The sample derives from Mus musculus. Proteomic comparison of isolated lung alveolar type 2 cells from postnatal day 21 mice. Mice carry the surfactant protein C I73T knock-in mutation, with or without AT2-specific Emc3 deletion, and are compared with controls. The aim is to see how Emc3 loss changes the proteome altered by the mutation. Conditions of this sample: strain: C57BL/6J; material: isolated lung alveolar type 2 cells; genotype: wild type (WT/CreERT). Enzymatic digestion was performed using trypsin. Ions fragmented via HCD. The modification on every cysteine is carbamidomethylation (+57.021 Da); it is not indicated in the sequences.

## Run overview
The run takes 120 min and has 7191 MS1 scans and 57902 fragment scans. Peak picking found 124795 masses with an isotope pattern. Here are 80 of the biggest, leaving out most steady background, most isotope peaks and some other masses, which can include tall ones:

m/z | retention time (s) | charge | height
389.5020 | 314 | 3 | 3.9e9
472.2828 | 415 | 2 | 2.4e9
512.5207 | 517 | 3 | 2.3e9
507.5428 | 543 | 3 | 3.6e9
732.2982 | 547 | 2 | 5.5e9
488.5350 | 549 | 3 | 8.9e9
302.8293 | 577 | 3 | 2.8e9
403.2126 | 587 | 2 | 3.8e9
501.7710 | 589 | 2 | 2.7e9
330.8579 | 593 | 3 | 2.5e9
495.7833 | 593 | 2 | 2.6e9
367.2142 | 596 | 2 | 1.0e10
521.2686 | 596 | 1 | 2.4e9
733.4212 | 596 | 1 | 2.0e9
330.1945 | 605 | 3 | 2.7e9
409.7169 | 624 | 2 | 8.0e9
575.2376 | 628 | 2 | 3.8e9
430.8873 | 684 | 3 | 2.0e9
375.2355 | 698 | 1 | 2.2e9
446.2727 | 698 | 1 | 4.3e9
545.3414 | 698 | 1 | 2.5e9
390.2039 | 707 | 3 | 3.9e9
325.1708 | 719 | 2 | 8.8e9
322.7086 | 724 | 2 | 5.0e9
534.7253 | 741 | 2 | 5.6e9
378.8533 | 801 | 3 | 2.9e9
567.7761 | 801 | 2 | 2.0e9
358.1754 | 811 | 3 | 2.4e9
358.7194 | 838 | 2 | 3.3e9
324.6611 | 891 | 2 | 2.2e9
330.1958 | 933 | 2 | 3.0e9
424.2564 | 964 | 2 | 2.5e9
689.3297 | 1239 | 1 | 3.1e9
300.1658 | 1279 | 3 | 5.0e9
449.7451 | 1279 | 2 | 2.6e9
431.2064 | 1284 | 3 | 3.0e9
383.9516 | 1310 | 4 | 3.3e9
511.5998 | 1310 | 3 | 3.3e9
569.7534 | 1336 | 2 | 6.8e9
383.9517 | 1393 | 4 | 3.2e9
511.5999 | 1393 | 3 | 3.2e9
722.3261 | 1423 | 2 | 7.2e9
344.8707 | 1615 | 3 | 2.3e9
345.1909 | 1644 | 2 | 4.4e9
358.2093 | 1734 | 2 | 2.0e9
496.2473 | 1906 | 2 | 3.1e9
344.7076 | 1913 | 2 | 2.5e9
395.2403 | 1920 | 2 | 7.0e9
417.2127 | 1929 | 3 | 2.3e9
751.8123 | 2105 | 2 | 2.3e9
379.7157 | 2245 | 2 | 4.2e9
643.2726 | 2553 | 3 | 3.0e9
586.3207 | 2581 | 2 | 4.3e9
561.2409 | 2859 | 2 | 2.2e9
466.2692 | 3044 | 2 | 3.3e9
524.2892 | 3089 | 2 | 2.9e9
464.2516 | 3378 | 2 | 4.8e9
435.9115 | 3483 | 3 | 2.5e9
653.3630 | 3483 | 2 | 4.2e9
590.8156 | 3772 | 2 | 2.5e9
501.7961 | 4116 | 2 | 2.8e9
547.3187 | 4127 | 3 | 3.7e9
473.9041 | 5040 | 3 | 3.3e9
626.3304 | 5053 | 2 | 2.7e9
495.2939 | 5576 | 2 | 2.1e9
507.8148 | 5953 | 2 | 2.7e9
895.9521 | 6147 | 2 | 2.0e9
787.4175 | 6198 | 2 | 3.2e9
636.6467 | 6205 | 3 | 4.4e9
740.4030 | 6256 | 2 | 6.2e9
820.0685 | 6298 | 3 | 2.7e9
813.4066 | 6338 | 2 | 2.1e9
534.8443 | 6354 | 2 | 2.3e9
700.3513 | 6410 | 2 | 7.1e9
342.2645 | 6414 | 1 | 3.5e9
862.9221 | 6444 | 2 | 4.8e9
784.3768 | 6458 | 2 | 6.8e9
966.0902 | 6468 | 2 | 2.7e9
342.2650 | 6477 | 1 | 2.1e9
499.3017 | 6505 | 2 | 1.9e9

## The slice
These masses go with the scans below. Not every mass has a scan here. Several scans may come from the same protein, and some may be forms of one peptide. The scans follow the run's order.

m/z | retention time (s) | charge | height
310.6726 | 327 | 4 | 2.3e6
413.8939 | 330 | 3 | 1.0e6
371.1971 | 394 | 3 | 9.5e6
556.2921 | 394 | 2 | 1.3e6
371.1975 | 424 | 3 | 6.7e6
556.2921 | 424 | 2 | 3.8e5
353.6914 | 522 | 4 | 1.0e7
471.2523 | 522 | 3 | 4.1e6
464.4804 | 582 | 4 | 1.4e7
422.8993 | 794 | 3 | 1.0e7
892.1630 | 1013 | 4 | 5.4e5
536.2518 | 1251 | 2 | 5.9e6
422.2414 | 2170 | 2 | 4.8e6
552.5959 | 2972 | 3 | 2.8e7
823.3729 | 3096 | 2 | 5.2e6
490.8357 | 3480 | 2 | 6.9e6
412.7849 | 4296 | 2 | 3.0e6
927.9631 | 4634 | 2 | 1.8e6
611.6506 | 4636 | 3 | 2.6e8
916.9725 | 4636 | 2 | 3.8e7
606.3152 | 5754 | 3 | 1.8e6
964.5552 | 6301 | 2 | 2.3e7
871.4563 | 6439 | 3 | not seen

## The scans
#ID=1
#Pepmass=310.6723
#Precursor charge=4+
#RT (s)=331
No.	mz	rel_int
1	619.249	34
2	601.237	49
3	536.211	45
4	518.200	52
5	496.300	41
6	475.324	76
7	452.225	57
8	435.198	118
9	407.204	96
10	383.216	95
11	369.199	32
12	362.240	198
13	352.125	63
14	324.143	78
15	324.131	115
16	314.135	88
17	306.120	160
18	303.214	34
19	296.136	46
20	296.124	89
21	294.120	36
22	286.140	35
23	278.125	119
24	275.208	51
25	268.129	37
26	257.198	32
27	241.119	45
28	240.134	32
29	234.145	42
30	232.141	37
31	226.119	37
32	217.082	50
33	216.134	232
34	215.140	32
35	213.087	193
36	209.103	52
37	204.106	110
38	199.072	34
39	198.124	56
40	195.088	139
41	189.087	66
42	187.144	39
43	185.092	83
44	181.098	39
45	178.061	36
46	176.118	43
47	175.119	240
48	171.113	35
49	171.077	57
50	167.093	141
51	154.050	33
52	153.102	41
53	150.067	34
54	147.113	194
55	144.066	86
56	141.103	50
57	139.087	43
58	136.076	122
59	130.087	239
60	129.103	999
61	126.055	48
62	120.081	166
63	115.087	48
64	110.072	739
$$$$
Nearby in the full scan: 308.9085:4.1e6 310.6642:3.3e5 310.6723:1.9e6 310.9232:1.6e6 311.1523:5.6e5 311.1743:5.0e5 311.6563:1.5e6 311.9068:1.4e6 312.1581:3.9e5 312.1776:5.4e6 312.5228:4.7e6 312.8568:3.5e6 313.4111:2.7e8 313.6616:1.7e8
Suggested sequence: KEGHPDTLSKK (fairly confident)
Protein: Protein S100-A9 (S100a9, P31725)
Assignments:
- imm. H, 110.072
- y1-H2O, 129.103
- y1-NH3, 130.087
- y1, 147.113
- b2-H2O, 240.134
- b2-NH3, 241.119
- y2-H2O, 257.198
- y2, 275.208
- int. PDT-H2O, 296.124
- int. EGH-H2O, 306.120
- int. PDT, 314.135
- int. EGH, 324.131
- b6-NH3^2, 324.143
- y3, 362.240
- b4-NH3, 435.198
- b4, 452.225
- y4, 475.324

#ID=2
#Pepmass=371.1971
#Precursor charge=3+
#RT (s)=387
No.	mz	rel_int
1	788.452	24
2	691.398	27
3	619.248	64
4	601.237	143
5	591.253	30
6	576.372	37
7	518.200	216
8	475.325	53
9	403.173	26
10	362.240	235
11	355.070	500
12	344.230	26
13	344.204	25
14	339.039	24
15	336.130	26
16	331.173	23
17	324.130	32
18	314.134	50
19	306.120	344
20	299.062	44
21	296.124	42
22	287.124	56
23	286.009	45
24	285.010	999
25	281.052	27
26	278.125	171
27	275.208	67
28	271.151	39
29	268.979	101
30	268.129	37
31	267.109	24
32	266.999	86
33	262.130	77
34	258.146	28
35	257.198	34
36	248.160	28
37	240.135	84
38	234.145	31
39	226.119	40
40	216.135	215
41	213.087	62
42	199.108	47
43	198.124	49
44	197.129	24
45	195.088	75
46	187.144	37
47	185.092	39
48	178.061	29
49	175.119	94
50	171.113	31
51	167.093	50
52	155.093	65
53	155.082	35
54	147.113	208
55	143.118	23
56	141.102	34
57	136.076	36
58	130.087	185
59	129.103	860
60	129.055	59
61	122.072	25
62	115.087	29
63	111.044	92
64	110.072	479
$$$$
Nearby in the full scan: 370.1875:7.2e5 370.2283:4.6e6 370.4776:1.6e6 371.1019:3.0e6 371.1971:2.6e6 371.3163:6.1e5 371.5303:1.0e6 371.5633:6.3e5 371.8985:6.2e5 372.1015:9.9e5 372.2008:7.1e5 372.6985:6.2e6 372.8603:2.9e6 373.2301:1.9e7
Compared with scan 1, this peptide measures about 128.09 Da lighter. Shared peaks include that scan's y1, y2, y3 and y4. Moved by the same mass: that scan's b4 to 324.130 (b3 here).
Suggested sequence: EGHPDTLSKK (confident)
Protein: Protein S100-A9 (S100a9, P31725)
Assignments:
- imm. H, 110.072
- y1-H2O, 129.103
- y1-NH3, 130.087
- y1, 147.113
- y2-H2O, 257.198
- y2, 275.208
- int. PDT-H2O, 296.124
- b3-H2O, 306.120
- int. PDT, 314.134
- b3, 324.130
- y3-H2O, 344.230
- y3, 362.240
- b4-H2O, 403.173
- y4, 475.325
- b5-H2O, 518.200
- y5, 576.372
- b6-H2O, 619.248
- y6, 691.398
- y7, 788.452

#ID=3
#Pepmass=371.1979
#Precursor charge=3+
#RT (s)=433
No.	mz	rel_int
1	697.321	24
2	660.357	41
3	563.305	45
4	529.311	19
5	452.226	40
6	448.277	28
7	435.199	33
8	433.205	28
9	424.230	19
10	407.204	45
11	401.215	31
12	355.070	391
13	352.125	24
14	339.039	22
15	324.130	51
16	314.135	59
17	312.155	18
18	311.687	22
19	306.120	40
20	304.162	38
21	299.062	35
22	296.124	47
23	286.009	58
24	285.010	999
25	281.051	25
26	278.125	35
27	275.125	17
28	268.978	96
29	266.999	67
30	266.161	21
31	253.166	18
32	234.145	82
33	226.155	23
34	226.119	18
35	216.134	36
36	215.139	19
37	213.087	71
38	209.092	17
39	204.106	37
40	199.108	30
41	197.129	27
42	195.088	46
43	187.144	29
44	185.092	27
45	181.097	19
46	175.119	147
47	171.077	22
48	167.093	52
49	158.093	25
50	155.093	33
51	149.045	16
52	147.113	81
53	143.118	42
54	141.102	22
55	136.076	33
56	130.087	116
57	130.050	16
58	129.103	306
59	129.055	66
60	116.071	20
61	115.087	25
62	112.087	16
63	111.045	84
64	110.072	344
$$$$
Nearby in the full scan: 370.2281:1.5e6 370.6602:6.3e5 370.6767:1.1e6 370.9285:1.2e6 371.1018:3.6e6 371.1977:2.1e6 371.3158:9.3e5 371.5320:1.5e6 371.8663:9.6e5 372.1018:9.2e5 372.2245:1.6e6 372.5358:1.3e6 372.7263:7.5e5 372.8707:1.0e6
Relative to scan 1, the neutral mass is about 128.09 Da lighter. The peaks in common include that scan's b4 and y1. Moved by the same mass: scan 1's y3 to 234.145 (y2 here).
Suggested sequence: KEGHPDTLSK (confident)
Protein: Protein S100-A9 (S100a9, P31725)
Assignments:
- imm. H, 110.072
- y1-H2O, 129.103
- y1-NH3, 130.087
- y1, 147.113
- y2-H2O, 216.134
- y2, 234.145
- a4, 424.230
- b4-NH3, 435.199
- y4, 448.277
- b4, 452.226
- y5, 563.305
- y6, 660.357

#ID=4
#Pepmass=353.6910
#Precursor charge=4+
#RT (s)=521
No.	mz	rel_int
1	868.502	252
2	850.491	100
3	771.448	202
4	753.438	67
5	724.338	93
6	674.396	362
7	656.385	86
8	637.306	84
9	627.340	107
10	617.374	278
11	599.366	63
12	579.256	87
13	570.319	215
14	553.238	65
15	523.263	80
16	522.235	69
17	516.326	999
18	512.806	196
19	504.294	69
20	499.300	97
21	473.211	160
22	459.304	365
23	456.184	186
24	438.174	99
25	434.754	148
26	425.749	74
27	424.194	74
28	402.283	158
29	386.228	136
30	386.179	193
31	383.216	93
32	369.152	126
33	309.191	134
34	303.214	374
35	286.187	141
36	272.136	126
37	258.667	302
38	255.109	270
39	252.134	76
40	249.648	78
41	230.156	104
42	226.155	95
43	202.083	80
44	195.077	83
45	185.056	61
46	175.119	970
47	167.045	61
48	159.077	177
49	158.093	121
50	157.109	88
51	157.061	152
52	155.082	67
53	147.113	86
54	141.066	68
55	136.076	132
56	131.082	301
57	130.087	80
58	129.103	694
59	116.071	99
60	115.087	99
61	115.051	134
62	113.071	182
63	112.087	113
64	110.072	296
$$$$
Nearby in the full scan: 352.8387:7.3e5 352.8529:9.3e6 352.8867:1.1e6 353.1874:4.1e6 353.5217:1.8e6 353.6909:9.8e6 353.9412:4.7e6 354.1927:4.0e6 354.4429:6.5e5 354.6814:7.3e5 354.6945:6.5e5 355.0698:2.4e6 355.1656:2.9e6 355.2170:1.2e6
Suggested sequence: ASNDRPPGTGGVKR (confident)
Protein: Adenylosuccinate synthetase isozyme 1 (Adss1, P28650)
Assignments:
- imm. R-NH3, 112.087
- int. GG, 115.051
- a2, 131.082
- b2-H2O, 141.066
- int. PG, 155.082
- y1-H2O, 157.109
- y1-NH3, 158.093
- b2, 159.077
- y1, 175.119
- int. SN, 202.083
- y4^2, 230.156
- int. PPG, 252.134
- b3-H2O, 255.109
- y5^2, 258.667
- int. DR, 272.136
- y2-NH3, 286.187
- y2, 303.214
- y6^2, 309.191
- int. NDR, 386.179
- y8^2, 386.228
- y3, 402.283
- y9-H2O^2, 425.749
- y9^2, 434.754
- y4, 459.304
- int. SNDR, 473.211
- y5-NH3, 499.300
- y10-NH3^2, 504.294
- y10^2, 512.806
- y5, 516.326
- y11^2, 570.319
- y6-H2O, 599.366
- y6, 617.374
- y12^2, 627.340
- y7-H2O, 656.385
- y7, 674.396
- y8-H2O, 753.438
- y8, 771.448
- y9-H2O, 850.491
- y9, 868.502

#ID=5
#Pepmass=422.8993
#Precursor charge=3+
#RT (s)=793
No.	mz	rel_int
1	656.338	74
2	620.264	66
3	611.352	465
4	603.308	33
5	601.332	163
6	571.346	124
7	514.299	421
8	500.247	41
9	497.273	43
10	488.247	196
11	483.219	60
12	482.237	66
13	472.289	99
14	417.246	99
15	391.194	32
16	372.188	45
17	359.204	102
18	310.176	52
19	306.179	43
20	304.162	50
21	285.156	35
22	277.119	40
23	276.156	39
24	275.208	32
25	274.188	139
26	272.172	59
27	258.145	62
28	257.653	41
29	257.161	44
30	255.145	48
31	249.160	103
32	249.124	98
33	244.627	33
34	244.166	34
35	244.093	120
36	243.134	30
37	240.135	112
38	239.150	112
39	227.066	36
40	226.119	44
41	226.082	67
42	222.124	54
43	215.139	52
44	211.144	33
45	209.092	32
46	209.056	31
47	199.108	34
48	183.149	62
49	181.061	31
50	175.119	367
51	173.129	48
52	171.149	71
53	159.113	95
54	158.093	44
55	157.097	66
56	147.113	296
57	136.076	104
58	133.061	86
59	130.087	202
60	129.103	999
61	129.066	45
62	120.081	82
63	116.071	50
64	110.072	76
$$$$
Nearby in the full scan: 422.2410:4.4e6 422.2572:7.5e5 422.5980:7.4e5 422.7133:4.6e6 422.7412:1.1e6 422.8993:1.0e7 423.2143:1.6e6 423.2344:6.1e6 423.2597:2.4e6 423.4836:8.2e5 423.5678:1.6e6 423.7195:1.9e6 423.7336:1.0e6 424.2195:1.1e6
Suggested sequence: GVQKQDPPIER (confident)
Protein: DnaJ homolog subfamily B member 13 (Dnajb13, Q80Y75)
Assignments:
- a2, 129.103
- b2, 157.097
- y1-NH3, 158.093
- y1, 175.119
- int. PI-CO, 183.149
- int. PI, 211.144
- int. IE-CO, 215.139
- int. IE, 243.134
- int. QD, 244.093
- a3, 257.161
- y4^2, 257.653
- b3, 285.156
- y2, 304.162
- y5^2, 306.179
- int. KQD, 372.188
- y3, 417.246
- y4-NH3, 497.273
- int. QKQD, 500.247
- y4, 514.299
- y5, 611.352
- b6, 656.338

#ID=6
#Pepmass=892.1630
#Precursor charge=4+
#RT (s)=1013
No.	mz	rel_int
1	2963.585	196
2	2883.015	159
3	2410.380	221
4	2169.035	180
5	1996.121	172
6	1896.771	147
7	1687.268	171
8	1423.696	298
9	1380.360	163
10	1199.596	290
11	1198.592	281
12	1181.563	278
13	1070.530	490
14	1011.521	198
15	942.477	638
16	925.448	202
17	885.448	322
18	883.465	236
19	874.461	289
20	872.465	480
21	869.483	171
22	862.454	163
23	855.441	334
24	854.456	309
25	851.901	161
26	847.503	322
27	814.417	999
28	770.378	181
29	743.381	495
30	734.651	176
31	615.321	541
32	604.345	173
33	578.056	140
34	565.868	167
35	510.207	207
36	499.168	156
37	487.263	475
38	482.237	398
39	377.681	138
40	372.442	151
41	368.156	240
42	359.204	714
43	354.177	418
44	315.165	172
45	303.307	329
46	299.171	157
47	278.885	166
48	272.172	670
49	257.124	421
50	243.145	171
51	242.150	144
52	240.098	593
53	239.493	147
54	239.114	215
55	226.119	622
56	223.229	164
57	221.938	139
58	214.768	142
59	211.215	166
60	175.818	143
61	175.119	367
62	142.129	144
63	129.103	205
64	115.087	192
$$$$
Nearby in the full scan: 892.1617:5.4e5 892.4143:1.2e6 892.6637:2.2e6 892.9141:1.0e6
Suggested sequence: DKAAQQQLQQDSGGGGGGGGGAGCPQQQQAQQQSPR (fairly confident)
Protein: Homeobox protein Nkx-2.1 (Nkx2-1, P50220)
Assignments:
- y1, 175.119
- b2-H2O, 226.119
- int. QL, 242.150
- int. QQ, 257.124
- y2, 272.172
- b3, 315.165
- int. PQQ, 354.177
- y3, 359.204
- int. PQQQ, 482.237
- y4, 487.263
- y5, 615.321
- y6, 743.381
- b7, 770.378
- y7, 814.417
- b8, 883.465
- y8-NH3, 925.448
- y8, 942.477
- b9, 1011.521
- y9, 1070.530
- y10-NH3, 1181.563
- y10, 1198.592
- y10 isotope, 1199.596
- y12, 1423.696

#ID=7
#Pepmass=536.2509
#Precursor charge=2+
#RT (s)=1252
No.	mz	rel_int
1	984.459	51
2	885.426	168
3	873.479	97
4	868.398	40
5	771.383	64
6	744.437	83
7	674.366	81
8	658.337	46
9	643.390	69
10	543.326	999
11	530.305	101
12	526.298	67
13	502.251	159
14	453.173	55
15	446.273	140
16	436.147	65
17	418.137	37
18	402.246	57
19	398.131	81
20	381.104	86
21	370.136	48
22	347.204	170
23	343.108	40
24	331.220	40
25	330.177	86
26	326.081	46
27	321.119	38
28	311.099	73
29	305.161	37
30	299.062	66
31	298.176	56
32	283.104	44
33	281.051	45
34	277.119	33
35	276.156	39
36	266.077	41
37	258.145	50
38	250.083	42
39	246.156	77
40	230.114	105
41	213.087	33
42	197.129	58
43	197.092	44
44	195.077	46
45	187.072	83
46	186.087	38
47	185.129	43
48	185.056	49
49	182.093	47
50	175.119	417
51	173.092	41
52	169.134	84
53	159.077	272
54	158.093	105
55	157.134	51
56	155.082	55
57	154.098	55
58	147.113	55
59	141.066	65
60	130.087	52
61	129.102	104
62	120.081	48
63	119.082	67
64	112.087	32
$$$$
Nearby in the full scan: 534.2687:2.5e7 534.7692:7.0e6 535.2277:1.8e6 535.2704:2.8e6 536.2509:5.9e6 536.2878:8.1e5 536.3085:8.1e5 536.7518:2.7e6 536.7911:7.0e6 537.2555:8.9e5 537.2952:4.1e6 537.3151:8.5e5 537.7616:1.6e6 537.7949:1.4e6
Suggested sequence: DANN(-17.03)MPVTAR (tentative) / DAN(-17.03)NMPVTAR (doubtful)
Protein: a variant or close relative of Peroxiredoxin-6 (Prdx6, O08709), if the peptide is right
Assignments under the best match:
- imm. R-NH3, 112.087
- int. TA-H2O, 155.082
- y1-NH3, 158.093
- a2, 159.077
- int. PV-CO, 169.134
- int. TA, 173.092
- y1, 175.119
- int. AN, 186.087
- b2, 187.072
- int. PV, 197.129
- y2, 246.156
- b3-H2O, 283.104
- int. PVT, 298.176
- y3-NH3, 330.177
- int. NN(-17.03)M, 343.108
- y3, 347.204
- a4, 370.136
- b4-NH3, 381.104
- b4, 398.131
- y4, 446.273
- y5-NH3, 526.298
- y5, 543.326
- y6, 674.366
- y7, 771.383
- y8-NH3, 868.398
- y8, 885.426

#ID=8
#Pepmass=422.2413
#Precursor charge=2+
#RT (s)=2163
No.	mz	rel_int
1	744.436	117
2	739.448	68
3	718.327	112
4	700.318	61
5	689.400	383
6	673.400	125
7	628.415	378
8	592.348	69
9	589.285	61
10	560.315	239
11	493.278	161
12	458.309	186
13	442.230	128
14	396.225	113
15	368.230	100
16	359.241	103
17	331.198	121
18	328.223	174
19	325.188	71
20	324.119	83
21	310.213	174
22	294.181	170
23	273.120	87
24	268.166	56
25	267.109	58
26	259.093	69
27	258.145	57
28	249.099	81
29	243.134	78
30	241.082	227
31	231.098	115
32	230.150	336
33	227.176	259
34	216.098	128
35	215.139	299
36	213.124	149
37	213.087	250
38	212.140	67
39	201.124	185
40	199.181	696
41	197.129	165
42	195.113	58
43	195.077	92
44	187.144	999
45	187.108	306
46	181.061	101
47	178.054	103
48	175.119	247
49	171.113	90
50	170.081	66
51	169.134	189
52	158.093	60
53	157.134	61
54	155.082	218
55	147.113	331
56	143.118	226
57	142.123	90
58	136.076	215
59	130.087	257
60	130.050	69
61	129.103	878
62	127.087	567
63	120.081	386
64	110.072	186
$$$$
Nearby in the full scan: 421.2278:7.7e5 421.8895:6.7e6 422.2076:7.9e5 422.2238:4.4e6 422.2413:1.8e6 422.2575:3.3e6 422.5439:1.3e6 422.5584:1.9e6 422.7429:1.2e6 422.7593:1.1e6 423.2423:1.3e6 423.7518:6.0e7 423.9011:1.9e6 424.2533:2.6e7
Suggested sequence: GPPVAGAFK (confident)
Protein: Parkin coregulated gene protein homolog (Pacrg, Q9DAK2)
Assignments:
- imm. F, 120.081
- a2, 127.087
- y1-H2O, 129.103
- y1-NH3, 130.087
- y1, 147.113
- b2, 155.082
- int. PVA, 268.166
- y2, 294.181
- int. PVAG, 325.188
- int. PVAGA, 396.225
- y5, 493.278
- y6, 592.348
- y7, 689.400
Probable second peptide in the scan: SQGIVLAR (2+, m/z 422.26): y1 175.119, b2 216.098, b3 273.120, y3 359.241, y4 458.309, y6 628.415

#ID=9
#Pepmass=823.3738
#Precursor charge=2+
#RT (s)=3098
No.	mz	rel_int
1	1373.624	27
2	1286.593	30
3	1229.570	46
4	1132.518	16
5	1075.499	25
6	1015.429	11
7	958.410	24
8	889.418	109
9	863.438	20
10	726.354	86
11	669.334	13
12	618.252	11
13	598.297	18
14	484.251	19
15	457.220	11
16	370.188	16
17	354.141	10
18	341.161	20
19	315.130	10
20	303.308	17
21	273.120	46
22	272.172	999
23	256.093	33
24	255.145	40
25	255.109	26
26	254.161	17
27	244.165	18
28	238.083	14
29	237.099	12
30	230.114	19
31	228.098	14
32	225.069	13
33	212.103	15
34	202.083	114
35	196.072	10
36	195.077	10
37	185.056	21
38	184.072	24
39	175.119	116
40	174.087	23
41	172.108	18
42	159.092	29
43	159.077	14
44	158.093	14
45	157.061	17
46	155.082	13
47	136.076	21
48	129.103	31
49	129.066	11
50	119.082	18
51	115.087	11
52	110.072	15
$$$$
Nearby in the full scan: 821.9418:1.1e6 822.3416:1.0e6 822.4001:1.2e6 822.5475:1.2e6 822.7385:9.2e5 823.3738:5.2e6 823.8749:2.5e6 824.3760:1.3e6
Suggested sequence: NSASGPGWYGANPDPR (confident)
Protein: Homeobox protein Nkx-2.1 (Nkx2-1, P50220)
Assignments:
- int. GA, 129.066
- imm. Y, 136.076
- int. GP, 155.082
- y1-NH3, 158.093
- int. SA, 159.077
- imm. W, 159.092
- a2, 174.087
- y1, 175.119
- b2-H2O, 184.072
- b2-NH3, 185.056
- b2, 202.083
- int. NP, 212.103
- y2-H2O, 254.161
- b3-H2O, 255.109
- y2-NH3, 255.145
- b3-NH3, 256.093
- y2, 272.172
- b3, 273.120
- int. PGW, 341.161
- y4, 484.251
- y5, 598.297
- y6, 669.334
- y7, 726.354
- y8, 889.418
- y9, 1075.499
- y10, 1132.518
- y11, 1229.570
- y12, 1286.593
- y13, 1373.624

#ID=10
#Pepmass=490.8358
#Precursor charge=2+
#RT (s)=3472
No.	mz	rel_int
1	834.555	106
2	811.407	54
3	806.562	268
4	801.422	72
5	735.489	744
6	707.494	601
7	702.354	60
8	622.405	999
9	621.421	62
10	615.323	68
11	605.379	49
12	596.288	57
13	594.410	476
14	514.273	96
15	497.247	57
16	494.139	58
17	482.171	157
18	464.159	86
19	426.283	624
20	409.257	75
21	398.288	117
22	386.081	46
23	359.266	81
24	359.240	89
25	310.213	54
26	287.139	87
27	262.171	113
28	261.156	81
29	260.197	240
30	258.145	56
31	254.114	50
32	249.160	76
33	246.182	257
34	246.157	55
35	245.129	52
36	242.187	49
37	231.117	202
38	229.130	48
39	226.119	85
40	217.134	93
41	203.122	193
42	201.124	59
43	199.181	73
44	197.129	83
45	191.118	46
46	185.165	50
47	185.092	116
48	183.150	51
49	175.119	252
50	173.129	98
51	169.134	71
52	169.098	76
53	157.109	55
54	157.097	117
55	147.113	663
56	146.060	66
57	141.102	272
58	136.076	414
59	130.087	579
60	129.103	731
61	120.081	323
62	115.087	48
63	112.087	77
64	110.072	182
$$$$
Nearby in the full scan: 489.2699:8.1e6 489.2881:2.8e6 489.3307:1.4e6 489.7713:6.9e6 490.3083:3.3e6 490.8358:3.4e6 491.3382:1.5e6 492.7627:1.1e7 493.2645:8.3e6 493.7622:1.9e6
Suggested sequence: RVAVPVLVK (confident)
Protein: Homeobox protein Nkx-2.1 (Nkx2-1, P50220) (or a close relative)
Assignments:
- imm. R-NH3, 112.087
- y1-H2O, 129.103
- y1-NH3, 130.087
- y1, 147.113
- y2, 246.182
- b5^2, 262.171
- int. PVL, 310.213
- b7-H2O^2, 359.240
- y3, 359.266
- a4, 398.288
- b4-NH3, 409.257
- b4, 426.283
- a6, 594.410
- b6-NH3, 605.379
- b6, 622.405
- a7, 707.494
- b7, 735.489
- a8, 806.562
- b8, 834.555

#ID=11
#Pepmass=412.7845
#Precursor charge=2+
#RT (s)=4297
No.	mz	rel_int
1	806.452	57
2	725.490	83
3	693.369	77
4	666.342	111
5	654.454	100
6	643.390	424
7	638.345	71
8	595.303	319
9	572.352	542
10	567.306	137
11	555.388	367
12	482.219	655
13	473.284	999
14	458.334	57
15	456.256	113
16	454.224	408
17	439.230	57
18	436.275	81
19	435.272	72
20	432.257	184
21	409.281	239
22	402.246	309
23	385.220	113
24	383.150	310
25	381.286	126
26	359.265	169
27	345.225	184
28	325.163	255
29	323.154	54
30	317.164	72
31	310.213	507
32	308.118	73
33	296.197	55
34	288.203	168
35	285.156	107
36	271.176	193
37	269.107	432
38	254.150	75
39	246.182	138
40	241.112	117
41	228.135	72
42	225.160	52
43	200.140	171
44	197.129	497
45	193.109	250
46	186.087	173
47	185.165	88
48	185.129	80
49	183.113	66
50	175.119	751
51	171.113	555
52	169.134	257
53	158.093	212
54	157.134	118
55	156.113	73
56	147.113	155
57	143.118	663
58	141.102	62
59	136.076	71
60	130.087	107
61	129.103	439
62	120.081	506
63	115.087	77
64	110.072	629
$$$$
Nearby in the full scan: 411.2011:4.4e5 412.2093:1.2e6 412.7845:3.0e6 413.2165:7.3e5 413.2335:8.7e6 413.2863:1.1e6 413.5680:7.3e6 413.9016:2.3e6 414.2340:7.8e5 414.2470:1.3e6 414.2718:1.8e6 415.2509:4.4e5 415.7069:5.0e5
Compared with scan 10, this peptide measures about 156.10 Da lighter. Shared peaks include scan 10's y1, y2 and y3.
Suggested sequence: VAVPVLVK (confident)
Protein: Homeobox protein Nkx-2.1 (Nkx2-1, P50220) (or a close relative)
Assignments:
- y1-H2O, 129.103
- y1-NH3, 130.087
- a2, 143.118
- y1, 147.113
- b2, 171.113
- y2, 246.182
- y3, 359.265
- y4, 458.334
- y5, 555.388
- y6, 654.454
- y7, 725.490
Probable second peptide in the scan: HMGGVLAVANIR (3+, m/z 413.23): y1 175.119, b2 269.107, y2 288.203, b4 383.150, y3 402.246, y4 473.284, b5 482.219, y5 572.352, b6 595.303, y6 643.390, b7 666.342

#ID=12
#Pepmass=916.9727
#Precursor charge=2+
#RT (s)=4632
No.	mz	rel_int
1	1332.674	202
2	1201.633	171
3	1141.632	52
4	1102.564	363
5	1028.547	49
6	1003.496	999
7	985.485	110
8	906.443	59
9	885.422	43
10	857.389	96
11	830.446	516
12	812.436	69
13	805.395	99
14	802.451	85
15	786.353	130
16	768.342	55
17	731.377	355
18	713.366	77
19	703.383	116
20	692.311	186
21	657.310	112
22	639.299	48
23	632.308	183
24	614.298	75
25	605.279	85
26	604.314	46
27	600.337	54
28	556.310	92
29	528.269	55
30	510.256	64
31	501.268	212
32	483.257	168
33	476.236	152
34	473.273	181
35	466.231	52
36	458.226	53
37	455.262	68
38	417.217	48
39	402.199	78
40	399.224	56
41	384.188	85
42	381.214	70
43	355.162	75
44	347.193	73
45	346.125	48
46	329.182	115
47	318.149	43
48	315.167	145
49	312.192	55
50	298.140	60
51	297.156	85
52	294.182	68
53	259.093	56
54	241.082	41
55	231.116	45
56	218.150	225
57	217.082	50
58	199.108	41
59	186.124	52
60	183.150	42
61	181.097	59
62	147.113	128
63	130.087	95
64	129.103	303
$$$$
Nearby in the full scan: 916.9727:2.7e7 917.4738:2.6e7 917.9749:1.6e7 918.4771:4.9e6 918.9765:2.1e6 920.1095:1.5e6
Suggested sequence: KGESVMVVPTLSEEEAK (confident)
Protein: Peroxiredoxin-6 (Prdx6, O08709)
Assignments:
- y1-H2O, 129.103
- y1-NH3, 130.087
- y1, 147.113
- int. PT-H2O, 181.097
- b2, 186.124
- int. PT, 199.108
- int. ES, 217.082
- y2, 218.150
- int. VM, 231.116
- int. EE-H2O, 241.082
- int. EE, 259.093
- int. PTL-H2O, 294.182
- b3-H2O, 297.156
- b3-NH3, 298.140
- int. PTL, 312.192
- b3, 315.167
- int. SVM, 318.149
- y3-H2O, 329.182
- int. SEE, 346.125
- y3, 347.193
- b4-H2O, 384.188
- int. PTLS, 399.224
- b4, 402.199
- int. SVMV, 417.217
- y4-H2O, 458.226
- a5, 473.273
- y4, 476.236
- b5-H2O, 483.257
- b5, 501.268
- int. PTLSE, 528.269
- a6, 604.314
- y5, 605.279
- b6-H2O, 614.298
- b6, 632.308
- int. PTLSEE, 657.310
- y6, 692.311
- a7, 703.383
- b7-H2O, 713.366
- b7, 731.377
- a8, 802.451
- y7, 805.395
- b8-H2O, 812.436
- b8, 830.446
- y8, 906.443
- y9-H2O, 985.485
- y9, 1003.496
- b10, 1028.547
- y10, 1102.564
- b11, 1141.632
- y11, 1201.633
- y12, 1332.674

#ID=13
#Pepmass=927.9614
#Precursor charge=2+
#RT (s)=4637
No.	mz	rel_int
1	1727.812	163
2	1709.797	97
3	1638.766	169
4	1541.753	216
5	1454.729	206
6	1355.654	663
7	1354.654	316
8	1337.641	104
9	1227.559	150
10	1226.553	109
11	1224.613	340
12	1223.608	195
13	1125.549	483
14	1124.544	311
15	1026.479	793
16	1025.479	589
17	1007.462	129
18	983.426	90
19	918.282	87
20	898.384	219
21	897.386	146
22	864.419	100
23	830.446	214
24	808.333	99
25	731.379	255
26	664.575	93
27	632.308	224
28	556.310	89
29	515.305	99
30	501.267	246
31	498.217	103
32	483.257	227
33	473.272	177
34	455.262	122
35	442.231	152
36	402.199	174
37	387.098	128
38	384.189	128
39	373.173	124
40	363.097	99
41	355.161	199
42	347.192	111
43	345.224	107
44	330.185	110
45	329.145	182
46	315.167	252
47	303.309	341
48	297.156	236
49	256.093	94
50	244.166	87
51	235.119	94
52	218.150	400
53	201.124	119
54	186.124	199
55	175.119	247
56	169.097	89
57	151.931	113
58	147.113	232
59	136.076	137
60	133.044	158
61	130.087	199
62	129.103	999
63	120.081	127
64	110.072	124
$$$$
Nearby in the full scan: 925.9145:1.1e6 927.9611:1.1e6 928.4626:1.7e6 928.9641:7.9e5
Against scan 12, this peptide measures about 21.98 Da heavier. Shared peaks include scan 12's b4, b5, b6, b7, b8, y1, y2 and y3. Moved by the same mass: that scan's y4 to 498.217, y9 to 1025.479, y10 to 1124.544, y11 to 1223.608, y12 to 1354.654.
Suggested sequence: KGESVMVVPTLSEEEAK, carrying a sodium ion in place of a proton (+21.982 Da) at an undetermined site (fairly confident)
Protein: Peroxiredoxin-6 (Prdx6, O08709)
Assignments:
- y1-H2O, 129.103
- y1-NH3, 130.087
- y1, 147.113
- b2-NH3, 169.097
- b2, 186.124
- y2-NH3, 201.124
- y2, 218.150
- b3-H2O, 297.156
- b3, 315.167
- int. VMV, 330.185
- y3, 347.192
- int. GESV, 373.173
- b4-H2O, 384.189
- b4, 402.199
- a5, 473.272
- b5-H2O, 483.257
- y4, 498.217
- b5, 501.267
- b6, 632.308
- b7, 731.379
- b8, 830.446
- y9-H2O, 1007.462
- y9, 1025.479
- y10, 1124.544
- y11, 1223.608
- y12, 1354.654
- y16-NH3, 1709.797

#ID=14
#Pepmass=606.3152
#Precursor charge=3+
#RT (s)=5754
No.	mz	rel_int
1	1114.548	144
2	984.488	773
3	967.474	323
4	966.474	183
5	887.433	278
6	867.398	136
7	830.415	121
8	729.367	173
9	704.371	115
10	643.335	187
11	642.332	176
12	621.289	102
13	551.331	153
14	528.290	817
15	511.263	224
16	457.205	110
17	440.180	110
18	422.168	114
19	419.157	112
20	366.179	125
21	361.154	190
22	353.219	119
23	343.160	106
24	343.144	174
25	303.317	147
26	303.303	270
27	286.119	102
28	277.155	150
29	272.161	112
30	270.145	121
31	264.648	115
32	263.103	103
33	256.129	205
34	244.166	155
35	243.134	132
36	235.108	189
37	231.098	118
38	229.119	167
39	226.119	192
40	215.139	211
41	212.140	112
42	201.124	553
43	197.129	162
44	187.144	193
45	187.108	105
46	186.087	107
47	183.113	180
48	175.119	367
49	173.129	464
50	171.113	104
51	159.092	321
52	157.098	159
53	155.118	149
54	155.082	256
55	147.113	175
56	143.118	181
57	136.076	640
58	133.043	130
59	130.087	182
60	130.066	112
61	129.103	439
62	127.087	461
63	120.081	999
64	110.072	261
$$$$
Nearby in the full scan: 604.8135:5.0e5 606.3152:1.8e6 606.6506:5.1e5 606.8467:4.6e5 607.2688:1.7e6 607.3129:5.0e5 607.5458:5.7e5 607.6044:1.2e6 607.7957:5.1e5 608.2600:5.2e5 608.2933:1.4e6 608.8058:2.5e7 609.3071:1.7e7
Suggested sequence: IDFSSIAVPGTSNPQQR (confident)
Protein: Protein DDI1 homolog 2 (Ddi2, A2ADY9)
Assignments:
- imm. F, 120.081
- y1, 175.119
- a2, 201.124
- b2, 229.119
- int. PGT, 256.129
- y4^2, 264.648
- int. SIA, 272.161
- int. PGTS, 343.160
- int. PGTSN, 457.205
- y4-NH3, 511.263
- y4, 528.290
- y5, 642.332
- y6, 729.367
- y7, 830.415
- y8, 887.433
- y9-H2O, 966.474
- y9, 984.488

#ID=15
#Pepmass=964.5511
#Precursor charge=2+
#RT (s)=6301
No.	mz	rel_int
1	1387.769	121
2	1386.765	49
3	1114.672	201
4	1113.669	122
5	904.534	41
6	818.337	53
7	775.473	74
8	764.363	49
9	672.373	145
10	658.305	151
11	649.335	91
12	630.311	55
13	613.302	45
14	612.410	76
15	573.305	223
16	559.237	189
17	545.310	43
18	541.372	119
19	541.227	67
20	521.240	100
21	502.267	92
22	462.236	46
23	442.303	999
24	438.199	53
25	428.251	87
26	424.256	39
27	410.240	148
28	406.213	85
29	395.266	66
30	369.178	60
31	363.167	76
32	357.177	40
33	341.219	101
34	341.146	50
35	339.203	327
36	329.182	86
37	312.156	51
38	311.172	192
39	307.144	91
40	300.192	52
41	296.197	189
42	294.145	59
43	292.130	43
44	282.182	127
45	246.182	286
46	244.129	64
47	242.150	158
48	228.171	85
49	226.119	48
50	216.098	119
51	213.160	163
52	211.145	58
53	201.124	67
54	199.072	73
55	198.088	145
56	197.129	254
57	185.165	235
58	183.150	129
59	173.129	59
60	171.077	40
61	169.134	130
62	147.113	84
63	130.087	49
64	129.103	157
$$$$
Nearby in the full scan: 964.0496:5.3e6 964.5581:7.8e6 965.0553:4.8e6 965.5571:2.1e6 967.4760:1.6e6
Suggested sequence: VLQSLGSEPIQYAVPVVK selected as M+1 (fairly confident)
Protein: Unconventional myosin-Ic (Myo1c, Q9WTI7)
Assignments:
- y1-H2O, 129.103
- y1-NH3, 130.087
- y1, 147.113
- a2, 185.165
- b2, 213.160
- y2-H2O, 228.171
- y2, 246.182
- int. VPV, 296.197
- int. LQS-H2O, 311.172
- int. LQS, 329.182
- int. PIQ, 339.203
- b3, 341.219
- int. QYA, 363.167
- int. VPVV, 395.266
- b4-H2O, 410.240
- b4, 428.251
- y4, 442.303
- int. QYAV, 462.236
- int. PIQY, 502.267
- y5, 541.372
- int. PIQYA, 573.305
- y6, 612.410
- int. PIQYAV, 672.373
- y7, 775.473
- y10, 1113.669
- y10 isotope, 1114.672
- y13, 1386.765
- y13 isotope, 1387.769

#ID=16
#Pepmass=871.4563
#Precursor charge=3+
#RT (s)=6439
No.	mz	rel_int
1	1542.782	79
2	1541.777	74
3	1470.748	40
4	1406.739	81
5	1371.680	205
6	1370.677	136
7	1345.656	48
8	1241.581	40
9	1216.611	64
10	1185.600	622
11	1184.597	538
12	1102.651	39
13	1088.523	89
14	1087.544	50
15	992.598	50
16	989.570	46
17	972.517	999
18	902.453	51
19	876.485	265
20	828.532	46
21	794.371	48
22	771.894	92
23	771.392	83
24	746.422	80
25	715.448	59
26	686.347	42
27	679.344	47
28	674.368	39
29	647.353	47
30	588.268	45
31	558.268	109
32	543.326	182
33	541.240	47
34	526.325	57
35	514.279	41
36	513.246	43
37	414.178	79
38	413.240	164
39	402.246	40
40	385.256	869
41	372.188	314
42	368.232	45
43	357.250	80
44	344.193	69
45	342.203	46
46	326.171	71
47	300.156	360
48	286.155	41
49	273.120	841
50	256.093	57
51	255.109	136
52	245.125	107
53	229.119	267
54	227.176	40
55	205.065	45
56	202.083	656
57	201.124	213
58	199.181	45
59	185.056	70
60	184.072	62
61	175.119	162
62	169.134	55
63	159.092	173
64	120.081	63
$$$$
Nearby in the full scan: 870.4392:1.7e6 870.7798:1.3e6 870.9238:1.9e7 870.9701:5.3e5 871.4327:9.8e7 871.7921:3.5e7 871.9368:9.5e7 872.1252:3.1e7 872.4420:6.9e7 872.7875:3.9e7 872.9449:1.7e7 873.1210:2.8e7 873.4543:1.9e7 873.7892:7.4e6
Suggested sequence: DLAILLGM(+15.99)LDPVEKDANNMPVTAR (confident)
Protein: a variant or close relative of Peroxiredoxin-6 (Prdx6, O08709)
Assignments:
- y1, 175.119
- a2, 201.124
- b2, 229.119
- b3, 300.156
- b4, 413.240
- b5, 526.325
- y5, 543.326
- y6, 674.368
- y14^2, 771.392
- y14^2 isotope, 771.894
- y8, 902.453
- y10, 1088.523
- y11, 1216.611
- y12, 1345.656
- y14, 1541.777
- y14 isotope, 1542.782

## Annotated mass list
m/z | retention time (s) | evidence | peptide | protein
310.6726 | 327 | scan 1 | KEGHPDTLSKK | S100a9
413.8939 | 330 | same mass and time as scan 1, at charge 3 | KEGHPDTLSKK | S100a9
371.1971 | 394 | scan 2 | EGHPDTLSKK | S100a9
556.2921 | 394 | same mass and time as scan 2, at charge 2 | EGHPDTLSKK | S100a9
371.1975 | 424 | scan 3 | KEGHPDTLSK | S100a9
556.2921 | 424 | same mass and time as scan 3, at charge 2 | KEGHPDTLSK | S100a9
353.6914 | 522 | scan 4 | ASNDRPPGTGGVKR | Adss1
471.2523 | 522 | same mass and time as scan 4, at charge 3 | ASNDRPPGTGGVKR | Adss1
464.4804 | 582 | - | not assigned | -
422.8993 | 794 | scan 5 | GVQKQDPPIER | Dnajb13
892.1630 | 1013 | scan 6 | DKAAQQQLQQDSGGGGGGGGGAGCPQQQQAQQQSPR | Nkx2-1
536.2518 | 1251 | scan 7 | DANN(-17.03)MPVTAR (uncertain) | a variant or close relative of Prdx6, if the peptide is right
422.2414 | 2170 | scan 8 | GPPVAGAFK | Pacrg
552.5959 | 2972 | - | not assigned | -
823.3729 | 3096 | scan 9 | NSASGPGWYGANPDPR | Nkx2-1
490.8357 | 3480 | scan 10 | RVAVPVLVK | Nkx2-1 (or a close relative)
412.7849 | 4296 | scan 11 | VAVPVLVK | Nkx2-1 (or a close relative)
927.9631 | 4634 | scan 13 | KGESVMVVPTLSEEEAK with a sodium ion in place of a proton (+21.982 Da); the site is not settled | Prdx6
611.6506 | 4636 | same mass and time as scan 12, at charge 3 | KGESVMVVPTLSEEEAK | Prdx6
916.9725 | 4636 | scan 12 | KGESVMVVPTLSEEEAK | Prdx6
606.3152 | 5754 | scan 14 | IDFSSIAVPGTSNPQQR | Ddi2
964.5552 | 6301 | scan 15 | VLQSLGSEPIQYAVPVVK selected as M+1 | Myo1c
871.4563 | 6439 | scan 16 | DLAILLGM(+15.99)LDPVEKDANNMPVTAR | a variant or close relative of Prdx6

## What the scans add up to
- Scans 1, 2 and 3: 3 peptides of Protein S100-A9 (S100a9, P31725). These scans cover residues 26-36 of its 113 residues.
- Scans 6, 9, 10 and 11: 4 peptides of Homeobox protein Nkx-2.1 (Nkx2-1, P50220). These scans cover residues 106-121 and 222-266 of its 372 residues. 2 of the peptides could also come from a close relative.
- Scans 12, 13 and 16: 2 peptides of Peroxiredoxin-6 (Prdx6, O08709) or of its close relatives. Scan 7 may belong here too.